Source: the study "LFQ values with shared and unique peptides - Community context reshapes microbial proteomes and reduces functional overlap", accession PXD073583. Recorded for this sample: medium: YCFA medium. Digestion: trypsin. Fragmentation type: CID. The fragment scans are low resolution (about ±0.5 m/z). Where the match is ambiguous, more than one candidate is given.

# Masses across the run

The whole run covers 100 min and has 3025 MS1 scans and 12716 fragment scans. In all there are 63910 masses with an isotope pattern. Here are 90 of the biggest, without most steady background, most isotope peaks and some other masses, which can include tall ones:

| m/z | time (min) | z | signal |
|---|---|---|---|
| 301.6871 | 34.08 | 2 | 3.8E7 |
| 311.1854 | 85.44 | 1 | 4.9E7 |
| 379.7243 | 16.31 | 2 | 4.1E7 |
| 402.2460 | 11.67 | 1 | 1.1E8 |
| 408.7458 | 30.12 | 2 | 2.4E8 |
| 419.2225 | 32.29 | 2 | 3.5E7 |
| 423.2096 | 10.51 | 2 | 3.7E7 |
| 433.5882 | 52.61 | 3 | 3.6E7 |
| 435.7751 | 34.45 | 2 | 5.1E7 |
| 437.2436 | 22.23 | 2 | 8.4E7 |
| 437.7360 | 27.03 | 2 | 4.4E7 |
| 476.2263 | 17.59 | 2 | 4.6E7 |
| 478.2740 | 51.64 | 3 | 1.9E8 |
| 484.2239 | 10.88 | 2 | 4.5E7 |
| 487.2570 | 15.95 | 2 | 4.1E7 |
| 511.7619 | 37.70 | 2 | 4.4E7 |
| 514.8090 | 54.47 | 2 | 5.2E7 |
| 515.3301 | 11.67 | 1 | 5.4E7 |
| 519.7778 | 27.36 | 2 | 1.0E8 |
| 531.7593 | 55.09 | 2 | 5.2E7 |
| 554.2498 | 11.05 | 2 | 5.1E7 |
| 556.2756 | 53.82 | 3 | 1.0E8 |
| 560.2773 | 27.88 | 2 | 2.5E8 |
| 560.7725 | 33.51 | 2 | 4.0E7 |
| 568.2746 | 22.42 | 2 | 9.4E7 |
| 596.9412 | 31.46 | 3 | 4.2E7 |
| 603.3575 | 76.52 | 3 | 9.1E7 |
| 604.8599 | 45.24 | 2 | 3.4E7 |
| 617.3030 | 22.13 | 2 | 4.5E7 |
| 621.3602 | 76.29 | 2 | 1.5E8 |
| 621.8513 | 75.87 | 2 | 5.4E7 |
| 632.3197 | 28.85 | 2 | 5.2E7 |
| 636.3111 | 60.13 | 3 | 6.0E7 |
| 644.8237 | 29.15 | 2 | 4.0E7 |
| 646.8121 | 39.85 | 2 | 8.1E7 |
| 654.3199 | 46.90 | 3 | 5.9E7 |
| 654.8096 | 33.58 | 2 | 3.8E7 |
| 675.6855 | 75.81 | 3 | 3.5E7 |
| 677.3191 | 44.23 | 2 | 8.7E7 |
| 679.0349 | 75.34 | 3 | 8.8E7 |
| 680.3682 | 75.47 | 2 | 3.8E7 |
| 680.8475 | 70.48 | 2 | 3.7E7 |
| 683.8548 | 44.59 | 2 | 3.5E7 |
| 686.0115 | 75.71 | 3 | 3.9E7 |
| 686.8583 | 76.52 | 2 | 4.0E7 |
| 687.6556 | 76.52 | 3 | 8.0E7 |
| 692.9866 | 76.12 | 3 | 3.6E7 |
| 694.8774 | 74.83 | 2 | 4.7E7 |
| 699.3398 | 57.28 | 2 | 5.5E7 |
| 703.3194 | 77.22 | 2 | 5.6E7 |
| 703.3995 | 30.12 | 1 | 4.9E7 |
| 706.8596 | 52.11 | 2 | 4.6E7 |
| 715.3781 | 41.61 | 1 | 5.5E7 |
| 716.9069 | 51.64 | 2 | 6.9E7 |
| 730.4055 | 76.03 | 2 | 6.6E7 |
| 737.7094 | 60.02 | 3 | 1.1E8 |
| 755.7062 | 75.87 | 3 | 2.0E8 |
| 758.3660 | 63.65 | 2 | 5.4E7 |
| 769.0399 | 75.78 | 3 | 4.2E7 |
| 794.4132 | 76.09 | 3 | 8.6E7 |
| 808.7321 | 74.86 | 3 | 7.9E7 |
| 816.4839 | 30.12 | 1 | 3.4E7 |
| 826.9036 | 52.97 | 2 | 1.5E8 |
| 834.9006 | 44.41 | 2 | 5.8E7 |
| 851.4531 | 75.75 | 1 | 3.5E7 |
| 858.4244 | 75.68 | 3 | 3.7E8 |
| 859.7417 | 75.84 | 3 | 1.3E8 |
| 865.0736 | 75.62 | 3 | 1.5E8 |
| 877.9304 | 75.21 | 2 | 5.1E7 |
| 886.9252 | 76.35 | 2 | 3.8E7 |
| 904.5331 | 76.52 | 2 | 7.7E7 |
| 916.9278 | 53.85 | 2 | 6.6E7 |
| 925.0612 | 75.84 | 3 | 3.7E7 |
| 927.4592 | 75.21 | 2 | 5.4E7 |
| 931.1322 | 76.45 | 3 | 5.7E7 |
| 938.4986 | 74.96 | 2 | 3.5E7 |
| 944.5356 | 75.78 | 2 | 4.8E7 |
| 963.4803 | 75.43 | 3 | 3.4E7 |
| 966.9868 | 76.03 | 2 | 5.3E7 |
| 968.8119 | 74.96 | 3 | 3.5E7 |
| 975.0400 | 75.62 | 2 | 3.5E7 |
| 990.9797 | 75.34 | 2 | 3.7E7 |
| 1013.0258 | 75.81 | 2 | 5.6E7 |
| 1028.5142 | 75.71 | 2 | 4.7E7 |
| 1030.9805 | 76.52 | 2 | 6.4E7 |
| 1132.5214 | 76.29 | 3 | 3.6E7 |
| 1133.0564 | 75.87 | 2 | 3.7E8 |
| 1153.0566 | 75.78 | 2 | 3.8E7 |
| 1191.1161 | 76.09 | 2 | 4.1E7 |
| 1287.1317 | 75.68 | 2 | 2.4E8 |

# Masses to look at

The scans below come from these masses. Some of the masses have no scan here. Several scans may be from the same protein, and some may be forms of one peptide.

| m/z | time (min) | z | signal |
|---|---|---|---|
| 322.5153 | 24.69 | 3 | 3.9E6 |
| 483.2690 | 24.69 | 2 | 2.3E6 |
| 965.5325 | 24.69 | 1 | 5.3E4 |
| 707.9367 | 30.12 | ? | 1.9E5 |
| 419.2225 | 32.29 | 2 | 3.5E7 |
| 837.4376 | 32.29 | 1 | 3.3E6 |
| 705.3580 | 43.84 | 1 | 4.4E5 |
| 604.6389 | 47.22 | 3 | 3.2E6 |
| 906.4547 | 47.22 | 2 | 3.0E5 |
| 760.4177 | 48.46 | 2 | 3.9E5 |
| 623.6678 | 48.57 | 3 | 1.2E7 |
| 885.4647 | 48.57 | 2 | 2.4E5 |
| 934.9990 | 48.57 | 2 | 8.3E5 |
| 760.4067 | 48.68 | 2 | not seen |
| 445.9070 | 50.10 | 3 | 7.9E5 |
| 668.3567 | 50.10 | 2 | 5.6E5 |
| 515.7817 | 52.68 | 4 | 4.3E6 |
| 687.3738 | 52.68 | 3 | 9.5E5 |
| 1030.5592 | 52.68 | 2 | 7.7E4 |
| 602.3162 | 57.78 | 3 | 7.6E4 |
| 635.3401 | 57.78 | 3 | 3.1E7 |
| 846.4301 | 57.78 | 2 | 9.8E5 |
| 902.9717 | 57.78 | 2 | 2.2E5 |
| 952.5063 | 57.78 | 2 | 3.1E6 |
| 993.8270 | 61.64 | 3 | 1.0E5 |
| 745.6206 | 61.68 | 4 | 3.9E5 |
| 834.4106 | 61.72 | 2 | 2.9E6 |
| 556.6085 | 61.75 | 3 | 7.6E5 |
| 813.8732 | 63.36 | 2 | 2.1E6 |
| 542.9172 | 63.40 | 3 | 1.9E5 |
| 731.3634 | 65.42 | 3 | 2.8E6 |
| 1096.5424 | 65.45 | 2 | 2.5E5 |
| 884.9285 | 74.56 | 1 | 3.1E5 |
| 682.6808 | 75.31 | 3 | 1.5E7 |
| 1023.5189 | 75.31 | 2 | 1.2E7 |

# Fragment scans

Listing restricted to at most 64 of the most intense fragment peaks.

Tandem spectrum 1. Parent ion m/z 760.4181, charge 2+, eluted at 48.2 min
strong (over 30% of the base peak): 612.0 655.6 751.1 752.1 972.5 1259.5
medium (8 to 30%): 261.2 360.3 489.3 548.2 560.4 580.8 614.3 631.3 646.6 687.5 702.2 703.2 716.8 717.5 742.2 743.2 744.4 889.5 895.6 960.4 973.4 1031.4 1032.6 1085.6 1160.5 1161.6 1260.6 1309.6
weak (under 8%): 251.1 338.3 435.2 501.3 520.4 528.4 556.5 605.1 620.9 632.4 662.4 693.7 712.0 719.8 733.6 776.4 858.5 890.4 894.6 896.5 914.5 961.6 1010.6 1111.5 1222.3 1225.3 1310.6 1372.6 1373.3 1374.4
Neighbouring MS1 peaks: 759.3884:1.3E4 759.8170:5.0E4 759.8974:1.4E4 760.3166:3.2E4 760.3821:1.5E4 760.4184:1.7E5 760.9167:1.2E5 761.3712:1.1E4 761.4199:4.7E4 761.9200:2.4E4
Possible identities:
  PISHINNIAAEVNK, probability 99%
Fragment assignments: 655.6 y12(2+), 751.1 parent-18(2+), 972.5 y9, 1259.5 b12, 612.0 y11(2+), 1160.5 b11, 1085.6 y10, 889.5 b8, 1031.4 b10, 548.2 b5, 631.3 y6, 973.4 y9 13C, 960.4 b9, 1260.6 b12 13C, 1161.6 b11 13C, 489.3 y4, 1032.6 b10 13C, 560.4 y5, 1309.6 y12, 580.8 b11(2+), 360.3 y3, 744.4 y7, 687.5 b13(2+), 614.3 y6-17, 261.2 y2, 890.4 b8 13C, 632.4 y6 13C, 520.4 a5, 961.6 b9 13C, 776.4 b7, 1310.6 y12 13C, 858.5 y8, 662.4 b6, 435.2 b4, 712.0 y13(2+)

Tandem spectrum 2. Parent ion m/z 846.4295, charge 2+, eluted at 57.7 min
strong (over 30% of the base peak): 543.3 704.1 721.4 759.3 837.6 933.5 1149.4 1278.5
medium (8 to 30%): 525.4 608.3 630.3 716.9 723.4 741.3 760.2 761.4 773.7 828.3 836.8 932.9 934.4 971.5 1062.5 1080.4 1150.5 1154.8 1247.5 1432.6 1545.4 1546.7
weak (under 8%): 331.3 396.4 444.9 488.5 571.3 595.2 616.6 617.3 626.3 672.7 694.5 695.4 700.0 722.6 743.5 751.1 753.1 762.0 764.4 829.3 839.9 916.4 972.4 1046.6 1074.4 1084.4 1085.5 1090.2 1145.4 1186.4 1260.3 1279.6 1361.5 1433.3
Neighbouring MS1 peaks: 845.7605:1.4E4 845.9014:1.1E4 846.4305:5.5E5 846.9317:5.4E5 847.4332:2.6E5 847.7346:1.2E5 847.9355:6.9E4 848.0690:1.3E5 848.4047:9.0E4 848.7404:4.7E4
Possible identities:
  GLDKESEPDIYNAIK, probability 99%
Fragment assignments: 837.6 parent-18(2+), 759.3 b7, 933.5 y8, 1149.4 y10, 1278.5 y11, 704.1 y12(2+), 721.4 y6, 543.3 b5, 1062.5 y9, 934.4 y8 13C, 971.5 b9, 828.3 a8, 1150.5 y10 13C, 630.3 b6, 608.3 y5, 761.4 y13(2+), 1247.5 b11, 760.2 b7 13C, 741.3 b7-18, 1432.6 b13, 716.9 b13(2+), 1279.6 y11 13C, 916.4 y8-17, 1084.4 b10, 1361.5 b12, 972.4 b9 13C, 331.3 y3, 1085.5 b10 13C

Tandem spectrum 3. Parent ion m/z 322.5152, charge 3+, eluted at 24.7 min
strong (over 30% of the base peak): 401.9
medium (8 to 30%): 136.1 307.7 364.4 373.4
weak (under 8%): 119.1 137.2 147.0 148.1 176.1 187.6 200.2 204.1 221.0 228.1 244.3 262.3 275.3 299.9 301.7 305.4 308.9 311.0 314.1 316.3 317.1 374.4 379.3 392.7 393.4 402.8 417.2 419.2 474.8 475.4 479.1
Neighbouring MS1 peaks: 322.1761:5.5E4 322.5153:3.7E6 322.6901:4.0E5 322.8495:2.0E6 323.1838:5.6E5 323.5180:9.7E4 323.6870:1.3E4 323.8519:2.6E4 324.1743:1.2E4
Possible identities:
  YGEELVKK, probability 99%
Fragment assignments: 401.9 y7(2+), 373.4 y6(2+), 136.1 imm(Y), 364.4 y6-18(2+), 244.3 y4(2+), 147.0 y1, 479.1 b4, 221.0 b2

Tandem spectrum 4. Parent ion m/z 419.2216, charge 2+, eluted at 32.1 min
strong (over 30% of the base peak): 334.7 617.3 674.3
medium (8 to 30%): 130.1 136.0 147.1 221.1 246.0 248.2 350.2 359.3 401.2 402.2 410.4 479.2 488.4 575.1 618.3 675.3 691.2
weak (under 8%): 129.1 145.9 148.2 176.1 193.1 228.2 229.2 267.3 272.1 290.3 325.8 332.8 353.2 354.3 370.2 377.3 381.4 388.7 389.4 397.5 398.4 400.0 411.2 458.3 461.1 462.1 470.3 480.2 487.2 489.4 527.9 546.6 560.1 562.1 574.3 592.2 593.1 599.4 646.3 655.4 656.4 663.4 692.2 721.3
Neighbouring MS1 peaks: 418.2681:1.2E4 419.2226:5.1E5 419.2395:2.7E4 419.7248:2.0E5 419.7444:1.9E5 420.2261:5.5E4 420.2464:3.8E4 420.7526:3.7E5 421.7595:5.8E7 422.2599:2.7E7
Relative to scan 3, this peptide measures about 128.10 Da lighter. Recurring here: that scan's b2, b4 and y1.
Possible identities:
  YGEELVK, probability 99%
Fragment assignments: 674.3 y6, 617.3 y5, 410.4 parent-18(2+), 691.2 b6, 147.1 y1, 221.1 b2, 675.3 y6 13C, 618.3 y5 13C, 488.4 y4, 246.0 y2, 350.2 b3, 479.2 b4, 130.1 y1-17, 359.3 y3, 193.1 a2, 129.1 y1-18, 592.2 b5, 656.4 y6-18, 461.1 b4-18, 480.2 b4 13C, 470.3 y4-18, 489.4 y4 13C, 599.4 y5-18, 692.2 b6 13C

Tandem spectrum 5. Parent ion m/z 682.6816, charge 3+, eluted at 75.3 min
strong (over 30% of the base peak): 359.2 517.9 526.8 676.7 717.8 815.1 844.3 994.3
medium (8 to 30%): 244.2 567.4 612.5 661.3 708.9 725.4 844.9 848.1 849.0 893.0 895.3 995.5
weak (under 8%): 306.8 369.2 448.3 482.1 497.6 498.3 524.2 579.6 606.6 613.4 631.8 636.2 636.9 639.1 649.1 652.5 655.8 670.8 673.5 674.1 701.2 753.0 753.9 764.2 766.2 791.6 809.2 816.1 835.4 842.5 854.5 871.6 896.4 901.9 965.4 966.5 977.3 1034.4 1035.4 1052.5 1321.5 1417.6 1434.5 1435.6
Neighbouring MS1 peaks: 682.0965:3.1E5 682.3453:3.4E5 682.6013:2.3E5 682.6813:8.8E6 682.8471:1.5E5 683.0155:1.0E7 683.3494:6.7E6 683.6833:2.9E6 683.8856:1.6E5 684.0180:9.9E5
Possible identities:
  IPM(ox)FNFEVPTELPGVDPK, probability 99%
Fragment assignments: 676.7 parent-18(3+), 844.3 b15(2+), 994.3 b8, 517.9 y10-18(2+), 526.8 y10(2+), 717.8 b12(2+), 359.2 y3, 612.5 y6, 893.0 b16-18(2+), 895.3 b7, 244.2 y2, 995.5 b8 13C, 708.9 b12-18(2+), 725.4 y7, 567.4 y11-18(2+), 661.3 b11(2+), 1052.5 y10, 901.9 b16(2+), 1434.5 b12, 1321.5 b11, 306.8 y6(2+), 652.5 b11-18(2+), 896.4 b7 13C, 613.4 y6 13C, 854.5 y8, 1435.6 b12 13C

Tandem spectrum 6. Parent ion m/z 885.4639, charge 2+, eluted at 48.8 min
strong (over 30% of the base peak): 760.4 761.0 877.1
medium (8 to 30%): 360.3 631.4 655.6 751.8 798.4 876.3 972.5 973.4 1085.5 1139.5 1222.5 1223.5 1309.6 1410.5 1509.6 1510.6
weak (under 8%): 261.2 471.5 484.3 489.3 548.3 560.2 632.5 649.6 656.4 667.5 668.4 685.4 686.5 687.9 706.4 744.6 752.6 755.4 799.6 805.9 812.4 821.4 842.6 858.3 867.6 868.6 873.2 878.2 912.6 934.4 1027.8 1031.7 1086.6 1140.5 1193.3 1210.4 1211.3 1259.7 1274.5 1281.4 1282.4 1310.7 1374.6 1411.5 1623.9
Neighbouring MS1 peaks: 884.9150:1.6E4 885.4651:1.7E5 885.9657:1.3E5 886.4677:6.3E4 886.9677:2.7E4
Relative to scan 1, this peptide measures about 250.09 Da heavier. Recurring here: that scan's y4, y5, y6, y8, y9, y10, y12 and y12(2+). Moved by the same mass: scan 1's b4 to 685.4 (b6 here), b5 to 798.4 (b7 here), b6 to 912.6 (b8 here), b8 to 1139.5 (b10 here), b9 to 1210.4 (b11 here).
Possible identities:
  SYPISHINNIAAEVNK, probability 99%
Fragment assignments: 760.4 y14(2+), 876.3 parent-18(2+), 1222.5 y11, 972.5 y9, 655.6 y12(2+), 1309.6 y12, 798.4 b7, 973.4 y9 13C, 1139.5 b10, 751.8 y14-18(2+) or y14-17(2+), 1509.6 b14, 1085.5 y10, 1410.5 b13, 631.4 y6, 360.3 y3, 1223.5 y11 13C, 1510.6 b14 13C, 1310.7 y12 13C, 1140.5 b10 13C, 1210.4 b11, 1411.5 b13 13C, 1281.4 b12, 1086.6 y10 13C, 560.2 y5, 912.6 b8, 489.3 y4, 685.4 b6, 799.6 b7 13C, 1623.9 b15, 632.5 y6 13C, 548.3 b5, 261.2 y2, 686.5 b6 13C, 858.3 y8

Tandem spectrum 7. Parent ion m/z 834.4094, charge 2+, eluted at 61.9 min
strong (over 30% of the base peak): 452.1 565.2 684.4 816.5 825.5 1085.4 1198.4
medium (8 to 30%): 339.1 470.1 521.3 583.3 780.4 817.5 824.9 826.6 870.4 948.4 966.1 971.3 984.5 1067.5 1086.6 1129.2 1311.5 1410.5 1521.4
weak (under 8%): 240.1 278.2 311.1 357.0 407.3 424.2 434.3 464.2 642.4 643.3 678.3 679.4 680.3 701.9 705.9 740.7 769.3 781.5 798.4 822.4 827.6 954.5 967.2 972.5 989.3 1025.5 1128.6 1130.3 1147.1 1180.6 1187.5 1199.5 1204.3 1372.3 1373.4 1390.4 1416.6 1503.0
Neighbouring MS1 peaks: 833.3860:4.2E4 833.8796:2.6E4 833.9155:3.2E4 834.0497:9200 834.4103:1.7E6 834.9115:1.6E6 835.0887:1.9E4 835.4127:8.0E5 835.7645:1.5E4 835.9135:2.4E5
Possible identities:
  EQVIINTWYGGEMK, probability 99%
Fragment assignments: 1085.4 y9, 1198.4 y10, 825.5 parent-18(2+), 452.1 b4-18, 565.2 b5-18, 684.4 y6, 521.3 y5, 1311.5 y11, 870.4 y7, 971.3 y8, 339.1 b3-18, 780.4 b7-18, 583.3 b5, 1410.5 y12, 1067.5 y9-18, 470.1 b4, 1521.4 b13, 1086.6 y9 13C, 984.5 b8, 357.0 b3, 278.2 y2, 781.5 b7-18 13C, 705.9 y12(2+), 1187.5 b10-17, 464.2 y4, 407.3 y3, 798.4 b7, 972.5 y8 13C, 1199.5 y10 13C, 240.1 b2-18

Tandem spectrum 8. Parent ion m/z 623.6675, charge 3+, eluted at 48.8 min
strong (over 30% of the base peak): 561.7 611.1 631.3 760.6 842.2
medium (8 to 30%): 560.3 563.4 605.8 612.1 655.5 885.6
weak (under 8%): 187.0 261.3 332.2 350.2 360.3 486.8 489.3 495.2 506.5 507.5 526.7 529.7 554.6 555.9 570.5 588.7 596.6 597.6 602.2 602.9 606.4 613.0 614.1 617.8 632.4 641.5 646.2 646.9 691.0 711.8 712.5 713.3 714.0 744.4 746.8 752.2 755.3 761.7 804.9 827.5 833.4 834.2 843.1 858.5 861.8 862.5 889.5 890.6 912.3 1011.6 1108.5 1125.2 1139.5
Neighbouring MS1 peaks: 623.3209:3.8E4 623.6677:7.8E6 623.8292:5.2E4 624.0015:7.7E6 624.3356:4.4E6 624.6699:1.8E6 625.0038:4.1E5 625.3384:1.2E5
Against scan 6, the neutral mass is about 99.07 Da heavier. The two peak together, so the shorter may have broken off the longer in the ion source. Shared peaks include that scan's y4, y6, y8 and y14(2+).
Possible identities:
  VSYPISHINNIAAEVNK, probability 99%
Fragment assignments: 760.6 y14(2+), 842.2 y15(2+), 561.7 y15(3+), 631.3 y6, 885.6 y16(2+), 655.5 y12(2+) or b12(2+), 563.4 b10(2+), 560.3 y5 or b5, 632.4 y6 13C, 617.8 parent-18(3+), 332.2 b3-18, 691.0 b13(2+), 507.5 y14(3+), 489.3 y4, 602.9 y11-18(2+), 858.5 y8, 711.8 y13(2+)

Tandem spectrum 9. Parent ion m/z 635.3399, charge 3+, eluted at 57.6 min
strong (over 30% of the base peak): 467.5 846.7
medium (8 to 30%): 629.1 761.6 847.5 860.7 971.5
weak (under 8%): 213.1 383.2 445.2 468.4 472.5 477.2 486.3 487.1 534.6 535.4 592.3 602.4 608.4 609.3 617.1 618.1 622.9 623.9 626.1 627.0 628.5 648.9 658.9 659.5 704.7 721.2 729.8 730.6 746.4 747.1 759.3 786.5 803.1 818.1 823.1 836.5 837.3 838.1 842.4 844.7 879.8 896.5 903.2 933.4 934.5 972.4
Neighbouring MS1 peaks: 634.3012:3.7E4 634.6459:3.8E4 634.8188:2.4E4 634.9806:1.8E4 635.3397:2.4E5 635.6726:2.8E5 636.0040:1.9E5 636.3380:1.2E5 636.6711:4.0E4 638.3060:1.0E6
Against scan 2, this peptide measures about 212.15 Da heavier. The two peak together, so the shorter may have broken off the longer in the ion source. The peaks in common include scan 2's y8 and y13(2+). Moved by the same mass: scan 2's b7 to 971.5 (b9 here).
Possible identities:
  VIGLDKESEPDIYNAIK, probability 99%
Fragment assignments: 846.7 y15(2+), 467.5 y8(2+), 971.5 b9, 761.6 y13(2+), 933.4 y8, 972.4 b9 13C, 486.3 b9(2+), 934.5 y8 13C, 879.8 b16(2+), 648.9 b12(2+), 213.1 b2, 903.2 y16(2+), 534.6 b10(2+), 602.4 y16(3+), 730.6 b13(2+)

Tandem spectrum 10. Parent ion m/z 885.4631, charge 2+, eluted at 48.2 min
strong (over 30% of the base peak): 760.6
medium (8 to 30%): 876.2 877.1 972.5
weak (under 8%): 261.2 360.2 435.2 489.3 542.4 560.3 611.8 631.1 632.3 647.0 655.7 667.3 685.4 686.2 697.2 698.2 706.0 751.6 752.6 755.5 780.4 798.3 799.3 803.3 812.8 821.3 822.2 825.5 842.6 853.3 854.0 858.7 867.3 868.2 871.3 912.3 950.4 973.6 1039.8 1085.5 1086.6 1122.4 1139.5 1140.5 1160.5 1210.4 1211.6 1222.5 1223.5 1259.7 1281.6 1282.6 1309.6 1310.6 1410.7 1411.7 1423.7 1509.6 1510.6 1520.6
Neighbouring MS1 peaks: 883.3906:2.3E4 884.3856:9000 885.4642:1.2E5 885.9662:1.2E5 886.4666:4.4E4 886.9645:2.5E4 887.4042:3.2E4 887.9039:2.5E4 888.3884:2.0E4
Same precursor as scan 6. Recurring here: that scan's y4, y5, y6, y9, y10, y11, y12 and y14(2+).
Possible identities:
  SYPISHINNIAAEVNK, probability 99%
Fragment assignments: 760.6 y14(2+), 877.1 parent-17(2+), 972.5 y9, 876.2 parent-18(2+), 1139.5 b10, 1509.6 b14, 1309.6 y12, 1222.5 y11, 1410.7 b13, 798.3 b7, 1085.5 y10, 1281.6 b12, 1310.6 y12 13C, 1210.4 b11, 973.6 y9 13C, 1411.7 b13 13C, 1510.6 b14 13C, 489.3 y4, 631.1 y6, 560.3 y5, 799.3 b7 13C, 360.2 y3, 912.3 b8, 1223.5 y11 13C, 780.4 b7-18, 1140.5 b10 13C, 1086.6 y10 13C, 611.8 y11(2+), 1282.6 b12 13C, 632.3 y6 13C

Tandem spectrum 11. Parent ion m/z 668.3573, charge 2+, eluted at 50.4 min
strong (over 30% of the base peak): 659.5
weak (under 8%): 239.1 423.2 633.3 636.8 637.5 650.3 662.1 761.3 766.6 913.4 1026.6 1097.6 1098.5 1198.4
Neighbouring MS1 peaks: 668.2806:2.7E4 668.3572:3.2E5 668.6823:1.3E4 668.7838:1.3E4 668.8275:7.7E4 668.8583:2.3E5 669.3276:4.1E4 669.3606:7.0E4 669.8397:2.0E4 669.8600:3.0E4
Possible identities:
  HTAIFFGLSGTGK, probability 90%
Fragment assignments: 659.5 parent-18(2+), 1097.6 y11, 913.4 y9, 239.1 b2, 423.2 b4, 1098.5 y11 13C

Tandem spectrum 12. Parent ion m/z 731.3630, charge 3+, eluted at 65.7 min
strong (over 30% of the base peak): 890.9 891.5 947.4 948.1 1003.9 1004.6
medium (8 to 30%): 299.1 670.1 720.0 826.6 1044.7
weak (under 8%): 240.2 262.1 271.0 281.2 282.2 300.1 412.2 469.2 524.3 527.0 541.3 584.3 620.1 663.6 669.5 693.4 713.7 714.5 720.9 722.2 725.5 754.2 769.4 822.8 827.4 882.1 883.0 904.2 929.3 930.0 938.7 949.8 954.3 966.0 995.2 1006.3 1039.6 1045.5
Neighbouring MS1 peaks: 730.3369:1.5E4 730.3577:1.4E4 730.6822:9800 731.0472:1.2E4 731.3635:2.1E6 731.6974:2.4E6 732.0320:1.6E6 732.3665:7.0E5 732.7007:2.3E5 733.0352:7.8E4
Possible identities:
  NALLENVTVADDGKIDFDDK, probability 99%
Fragment assignments: 947.4 y17(2+), 890.9 y16(2+), 1003.9 y18(2+), 720.0 y13(2+), 299.1 b3, 826.6 y15(2+), 670.1 y18(3+), 412.2 b4, 725.5 parent-18(3+), 669.5 y12(2+), 769.4 y14(2+), 882.1 y16-18(2+), 281.2 b3-18, 527.0 y9(2+), 966.0 b18(2+), 541.3 b5, 995.2 y18-18(2+), 938.7 y17-18(2+)

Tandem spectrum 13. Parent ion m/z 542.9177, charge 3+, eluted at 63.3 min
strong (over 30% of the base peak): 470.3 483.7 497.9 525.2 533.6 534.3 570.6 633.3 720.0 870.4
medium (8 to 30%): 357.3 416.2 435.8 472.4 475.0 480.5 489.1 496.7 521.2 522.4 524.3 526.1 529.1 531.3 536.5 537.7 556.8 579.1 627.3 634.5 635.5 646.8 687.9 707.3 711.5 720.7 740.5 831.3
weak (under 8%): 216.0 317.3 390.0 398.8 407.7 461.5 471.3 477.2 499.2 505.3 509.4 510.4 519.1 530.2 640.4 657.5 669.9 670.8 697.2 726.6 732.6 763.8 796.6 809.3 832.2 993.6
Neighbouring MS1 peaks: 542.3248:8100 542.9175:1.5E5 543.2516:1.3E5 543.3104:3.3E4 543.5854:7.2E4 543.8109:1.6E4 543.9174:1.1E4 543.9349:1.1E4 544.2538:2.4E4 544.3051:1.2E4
Possible identities:
  GMFSM(ox)M(ox)NYYLPLK, probability 90%
  GM(ox)FSMM(ox)NYYLPLK, probability 5%
The site of the modification is ambiguous.
Fragment assignments, taking the likeliest candidate: 497.9 b8(2+), 633.3 y5, 470.3 y4, 720.0 y11(2+), 357.3 y3, 579.1 b9(2+), 529.1 y8(2+), 646.8 y10(2+), 634.5 y5 13C, 416.2 b7(2+), 831.3 b7, 317.3 y5(2+), 398.8 y6(2+), 796.6 y6, 832.2 b7 13C, 471.3 y4 13C

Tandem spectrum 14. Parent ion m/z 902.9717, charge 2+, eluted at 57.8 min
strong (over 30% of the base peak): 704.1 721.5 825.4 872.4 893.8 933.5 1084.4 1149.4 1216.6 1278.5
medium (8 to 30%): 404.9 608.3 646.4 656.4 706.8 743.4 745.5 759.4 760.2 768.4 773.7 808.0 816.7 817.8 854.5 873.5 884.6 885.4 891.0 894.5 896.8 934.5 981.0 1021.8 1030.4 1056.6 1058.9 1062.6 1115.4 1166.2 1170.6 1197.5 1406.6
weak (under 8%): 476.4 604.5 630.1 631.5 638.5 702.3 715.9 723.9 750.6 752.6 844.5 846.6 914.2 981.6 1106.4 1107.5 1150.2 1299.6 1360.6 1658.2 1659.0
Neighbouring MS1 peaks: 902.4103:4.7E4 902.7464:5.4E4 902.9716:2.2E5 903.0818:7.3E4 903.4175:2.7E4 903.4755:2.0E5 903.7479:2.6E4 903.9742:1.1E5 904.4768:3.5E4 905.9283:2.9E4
Compared with scan 9, this peptide measures about 99.07 Da lighter. The two peak together, so the shorter may have broken off the longer in the ion source. The peaks in common include that scan's y8 and y15(2+). Shifted by that mass: that scan's b9 to 872.4 (b8 here).
Possible identities:
  IGLDKESEPDIYNAIK, probability 99%
Fragment assignments: 933.5 y8, 872.4 b8, 893.8 parent-18(2+), 704.1 y12(2+), 1149.4 y10, 1084.4 b10, 1278.5 y11, 721.5 y6, 1062.6 y9, 934.5 y8 13C, 873.5 b8 13C, 608.3 y5, 1406.6 y12, 656.4 b6, 1197.5 b11, 743.4 b7, 1056.6 a10, 844.5 a8, 1360.6 b12, 1150.2 y10 13C, 638.5 b6-18, 846.6 y15(2+)

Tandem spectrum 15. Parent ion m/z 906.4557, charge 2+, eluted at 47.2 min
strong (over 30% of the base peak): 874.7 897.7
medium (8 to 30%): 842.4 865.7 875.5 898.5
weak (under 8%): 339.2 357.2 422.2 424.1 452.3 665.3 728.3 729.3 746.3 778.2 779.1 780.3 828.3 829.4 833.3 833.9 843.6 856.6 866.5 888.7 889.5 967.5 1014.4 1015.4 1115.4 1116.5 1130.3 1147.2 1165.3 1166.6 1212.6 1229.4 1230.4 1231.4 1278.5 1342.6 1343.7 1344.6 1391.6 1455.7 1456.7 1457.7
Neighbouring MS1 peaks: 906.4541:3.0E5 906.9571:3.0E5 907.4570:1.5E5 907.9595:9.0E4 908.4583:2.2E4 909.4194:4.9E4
Relative to scan 7, this peptide measures about 144.09 Da heavier. Shifted by that mass: scan 7's y5 to 665.3 (y6 here), y6 to 828.3 (y7 here), y7 to 1014.4 (y8 here), y8 to 1115.4 (y9 here), y9 to 1229.4 (y10 here).
Possible identities:
  EQVIINTWYGGEM(ox)KK, probability 99%
Fragment assignments: 897.7 parent-18(2+), 842.4 y14(2+), 1229.4 y10, 1342.6 y11, 1230.4 y10 13C, 1343.7 y11 13C, 665.3 y6, 778.2 y13(2+), 828.3 y7, 1014.4 y8, 728.3 y12(2+), 1115.4 y9, 339.2 b3-18, 829.4 y7 13C, 1015.4 y8 13C, 1116.5 y9 13C

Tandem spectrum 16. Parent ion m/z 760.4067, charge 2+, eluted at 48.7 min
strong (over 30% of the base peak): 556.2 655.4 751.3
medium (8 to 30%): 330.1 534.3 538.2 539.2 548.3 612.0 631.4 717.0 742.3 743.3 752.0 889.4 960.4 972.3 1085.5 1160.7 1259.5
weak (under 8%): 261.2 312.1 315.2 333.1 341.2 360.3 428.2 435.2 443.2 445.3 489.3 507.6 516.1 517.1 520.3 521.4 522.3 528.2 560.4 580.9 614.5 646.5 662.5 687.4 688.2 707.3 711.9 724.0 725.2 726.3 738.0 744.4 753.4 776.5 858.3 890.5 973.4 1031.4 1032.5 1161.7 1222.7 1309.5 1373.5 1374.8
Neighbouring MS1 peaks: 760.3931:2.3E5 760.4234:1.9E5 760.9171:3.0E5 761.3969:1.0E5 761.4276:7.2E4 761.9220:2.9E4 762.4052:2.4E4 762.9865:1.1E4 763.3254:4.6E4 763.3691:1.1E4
Same precursor as scan 1 and at about the same time. Shared peaks include that scan's y6, y8, y9, y10, y11(2+), y12, y12(2+) and y13(2+).
Possible identities:
  PISHINNIAAEVNK, probability 90%
Fragment assignments: 655.4 y12(2+), 751.3 parent-18(2+), 972.3 y9, 1259.5 b12, 1160.7 b11, 1085.5 y10, 612.0 y11(2+), 631.4 y6, 960.4 b9, 889.4 b8, 548.3 b5, 534.3 y10-18(2+), 1031.4 b10, 560.4 y5, 360.3 y3, 858.3 y8, 489.3 y4, 261.2 y2, 1309.5 y12, 776.5 b7, 435.2 b4, 1222.7 y11, 711.9 y13(2+), 973.4 y9 13C, 662.5 b6, 520.3 a5, 1373.5 b13, 1032.5 b10 13C, 1161.7 b11 13C, 890.5 b8 13C

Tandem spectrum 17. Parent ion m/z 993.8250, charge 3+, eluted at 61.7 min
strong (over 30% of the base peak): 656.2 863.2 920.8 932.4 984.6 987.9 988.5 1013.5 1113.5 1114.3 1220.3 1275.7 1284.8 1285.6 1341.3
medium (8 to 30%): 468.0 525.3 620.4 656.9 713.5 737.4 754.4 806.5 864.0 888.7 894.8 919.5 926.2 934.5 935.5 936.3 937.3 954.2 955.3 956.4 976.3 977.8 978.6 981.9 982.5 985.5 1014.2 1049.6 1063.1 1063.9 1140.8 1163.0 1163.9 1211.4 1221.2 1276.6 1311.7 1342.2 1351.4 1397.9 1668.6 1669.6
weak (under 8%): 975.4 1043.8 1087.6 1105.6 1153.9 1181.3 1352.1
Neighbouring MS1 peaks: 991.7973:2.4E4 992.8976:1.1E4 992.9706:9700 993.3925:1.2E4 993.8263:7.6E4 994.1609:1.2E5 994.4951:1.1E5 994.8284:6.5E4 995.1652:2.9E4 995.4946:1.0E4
Compared with scan 12, the neutral mass is about 787.39 Da heavier. Moved by the same mass, divided by the ion's charge: that scan's y9(2+) to 920.8 (y16(2+) here), y12(2+) to 1063.1 (y19(2+) here), y13(2+) to 1113.5 (y20(2+) here), y14(2+) to 1163.0 (y21(2+) here), y15(2+) to 1220.3 (y22(2+) here).
Possible identities:
  NALLENVTVADDGKIDFDDKSVTENTR, probability 99%
Fragment assignments: 1341.3 y24(2+), 1284.8 y23(2+), 1220.3 y22(2+), 932.4 y25(3+), 920.8 y16(2+), 863.2 y15(2+), 1013.5 y18(2+), 1113.5 y20(2+), 987.9 parent-18(3+), 894.8 y24(3+), 1163.0 y21(2+), 1063.1 y19(2+), 977.8 y17(2+), 1397.9 y25(2+), 806.5 y7, 934.5 y8, 468.0 y8(2+), 620.4 y5, 525.3 y9(2+), 754.4 b7, 1311.7 y11, 1049.6 y9, 656.9 b13(2+), 935.5 y8 13C, 1153.9 y21-18(2+), 1087.6 b20(2+)

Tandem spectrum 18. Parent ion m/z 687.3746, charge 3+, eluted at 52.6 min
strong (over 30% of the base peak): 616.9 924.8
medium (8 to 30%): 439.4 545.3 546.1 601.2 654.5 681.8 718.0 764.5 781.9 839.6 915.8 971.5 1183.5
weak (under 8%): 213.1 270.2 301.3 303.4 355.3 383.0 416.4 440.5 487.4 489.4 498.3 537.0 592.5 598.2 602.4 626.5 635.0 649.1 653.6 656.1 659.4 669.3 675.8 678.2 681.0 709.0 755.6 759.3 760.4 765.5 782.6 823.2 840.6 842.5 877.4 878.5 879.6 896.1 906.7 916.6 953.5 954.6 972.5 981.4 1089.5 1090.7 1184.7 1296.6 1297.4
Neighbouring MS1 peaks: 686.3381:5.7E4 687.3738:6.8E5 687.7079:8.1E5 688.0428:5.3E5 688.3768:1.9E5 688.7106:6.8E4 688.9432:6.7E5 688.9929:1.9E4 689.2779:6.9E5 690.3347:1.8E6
Compared with scan 9, the neutral mass is about 156.10 Da heavier. The peaks in common include that scan's b9 and b12(2+). Moved by the same mass, divided by the ion's charge: scan 9's y8 to 1089.5 (y9 here), y8(2+) to 545.3 (y9(2+) here), y13(2+) to 839.6 (y14(2+) here), y15(2+) to 924.8 (y16(2+) here), y16(3+) to 654.5 (y17(3+) here).
Possible identities:
  VIGLDKESEPDIYNAIKR, probability 99%
Fragment assignments: 924.8 y16(2+), 616.9 y16(3+), 545.3 y9(2+), 839.6 y14(2+), 439.4 y7(2+), 971.5 b9, 781.9 y13(2+), 654.5 y17(3+), 764.5 y6, 681.8 parent-18(3+), 601.2 y5, 915.8 y16-17(2+) or y16-18(2+), 1183.5 b11, 718.0 y12(2+), 653.6 y11(2+), 1089.5 y9, 972.5 b9 13C, 498.3 b5, 896.1 y15(2+), 416.4 y3, 487.4 y4, 877.4 y7, 709.0 y12-18(2+), 383.0 y6(2+), 649.1 b12(2+), 602.4 y5 13C, 765.5 y6 13C, 1090.7 y9 13C, 1296.6 b12, 878.5 y7 13C, 1297.4 b12 13C

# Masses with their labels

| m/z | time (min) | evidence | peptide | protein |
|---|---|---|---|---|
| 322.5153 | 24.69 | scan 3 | YGEELVKK | pckA |
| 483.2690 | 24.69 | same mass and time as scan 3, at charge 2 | YGEELVKK | pckA |
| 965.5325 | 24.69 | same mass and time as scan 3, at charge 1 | YGEELVKK | pckA |
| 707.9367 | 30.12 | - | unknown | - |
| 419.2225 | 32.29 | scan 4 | YGEELVK | pckA |
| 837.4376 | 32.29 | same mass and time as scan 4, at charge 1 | YGEELVK | pckA |
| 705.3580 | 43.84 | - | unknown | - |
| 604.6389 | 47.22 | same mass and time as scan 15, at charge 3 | EQVIINTWYGGEM(ox)KK | pckA |
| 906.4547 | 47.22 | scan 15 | EQVIINTWYGGEM(ox)KK | pckA |
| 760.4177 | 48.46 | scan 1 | PISHINNIAAEVNK | pckA |
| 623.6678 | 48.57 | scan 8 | VSYPISHINNIAAEVNK | pckA |
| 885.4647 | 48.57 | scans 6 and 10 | SYPISHINNIAAEVNK | pckA |
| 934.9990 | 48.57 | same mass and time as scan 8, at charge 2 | VSYPISHINNIAAEVNK | pckA |
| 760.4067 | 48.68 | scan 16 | PISHINNIAAEVNK | pckA |
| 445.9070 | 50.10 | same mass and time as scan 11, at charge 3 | HTAIFFGLSGTGK | pckA |
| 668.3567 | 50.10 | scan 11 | HTAIFFGLSGTGK | pckA |
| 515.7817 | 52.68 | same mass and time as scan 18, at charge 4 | VIGLDKESEPDIYNAIKR | pckA |
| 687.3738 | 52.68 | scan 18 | VIGLDKESEPDIYNAIKR | pckA |
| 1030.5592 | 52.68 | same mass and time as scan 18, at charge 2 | VIGLDKESEPDIYNAIKR | pckA |
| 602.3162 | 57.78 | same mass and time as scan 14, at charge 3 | IGLDKESEPDIYNAIK | pckA |
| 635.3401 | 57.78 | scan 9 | VIGLDKESEPDIYNAIK | pckA |
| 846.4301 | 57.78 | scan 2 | GLDKESEPDIYNAIK | pckA |
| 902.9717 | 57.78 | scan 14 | IGLDKESEPDIYNAIK | pckA |
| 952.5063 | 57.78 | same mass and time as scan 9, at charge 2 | VIGLDKESEPDIYNAIK | pckA |
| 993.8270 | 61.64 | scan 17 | NALLENVTVADDGKIDFDDKSVTENTR | pckA |
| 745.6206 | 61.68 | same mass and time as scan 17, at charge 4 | NALLENVTVADDGKIDFDDKSVTENTR | pckA |
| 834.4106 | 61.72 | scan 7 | EQVIINTWYGGEMK | pckA |
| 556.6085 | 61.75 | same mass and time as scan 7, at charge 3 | EQVIINTWYGGEMK | pckA |
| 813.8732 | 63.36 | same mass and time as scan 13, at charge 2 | GMFSM(ox)M(ox)NYYLPLK (site uncertain) | pckA |
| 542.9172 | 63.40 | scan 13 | GMFSM(ox)M(ox)NYYLPLK (site uncertain) | pckA |
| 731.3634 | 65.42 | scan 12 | NALLENVTVADDGKIDFDDK | pckA |
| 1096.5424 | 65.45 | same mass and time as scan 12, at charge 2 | NALLENVTVADDGKIDFDDK | pckA |
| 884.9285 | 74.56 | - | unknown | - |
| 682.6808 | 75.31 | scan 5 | IPM(ox)FNFEVPTELPGVDPK | pckA |
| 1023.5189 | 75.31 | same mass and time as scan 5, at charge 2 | IPM(ox)FNFEVPTELPGVDPK | pckA |

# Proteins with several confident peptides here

- Scans 1, 2, 3, 4, 5, 6, 7, 8, 9, 10, 11, 12, 13, 14, 15, 16, 17 and 18: 16 peptides of Phosphoenolpyruvate carboxykinase (ATP) (pckA, A0A1M6AEM9, Butyrivibrio fibrisolvens). These scans cover residues 192-219, 236-248, 283-344, 418-425 and 472-489 of its 537 residues.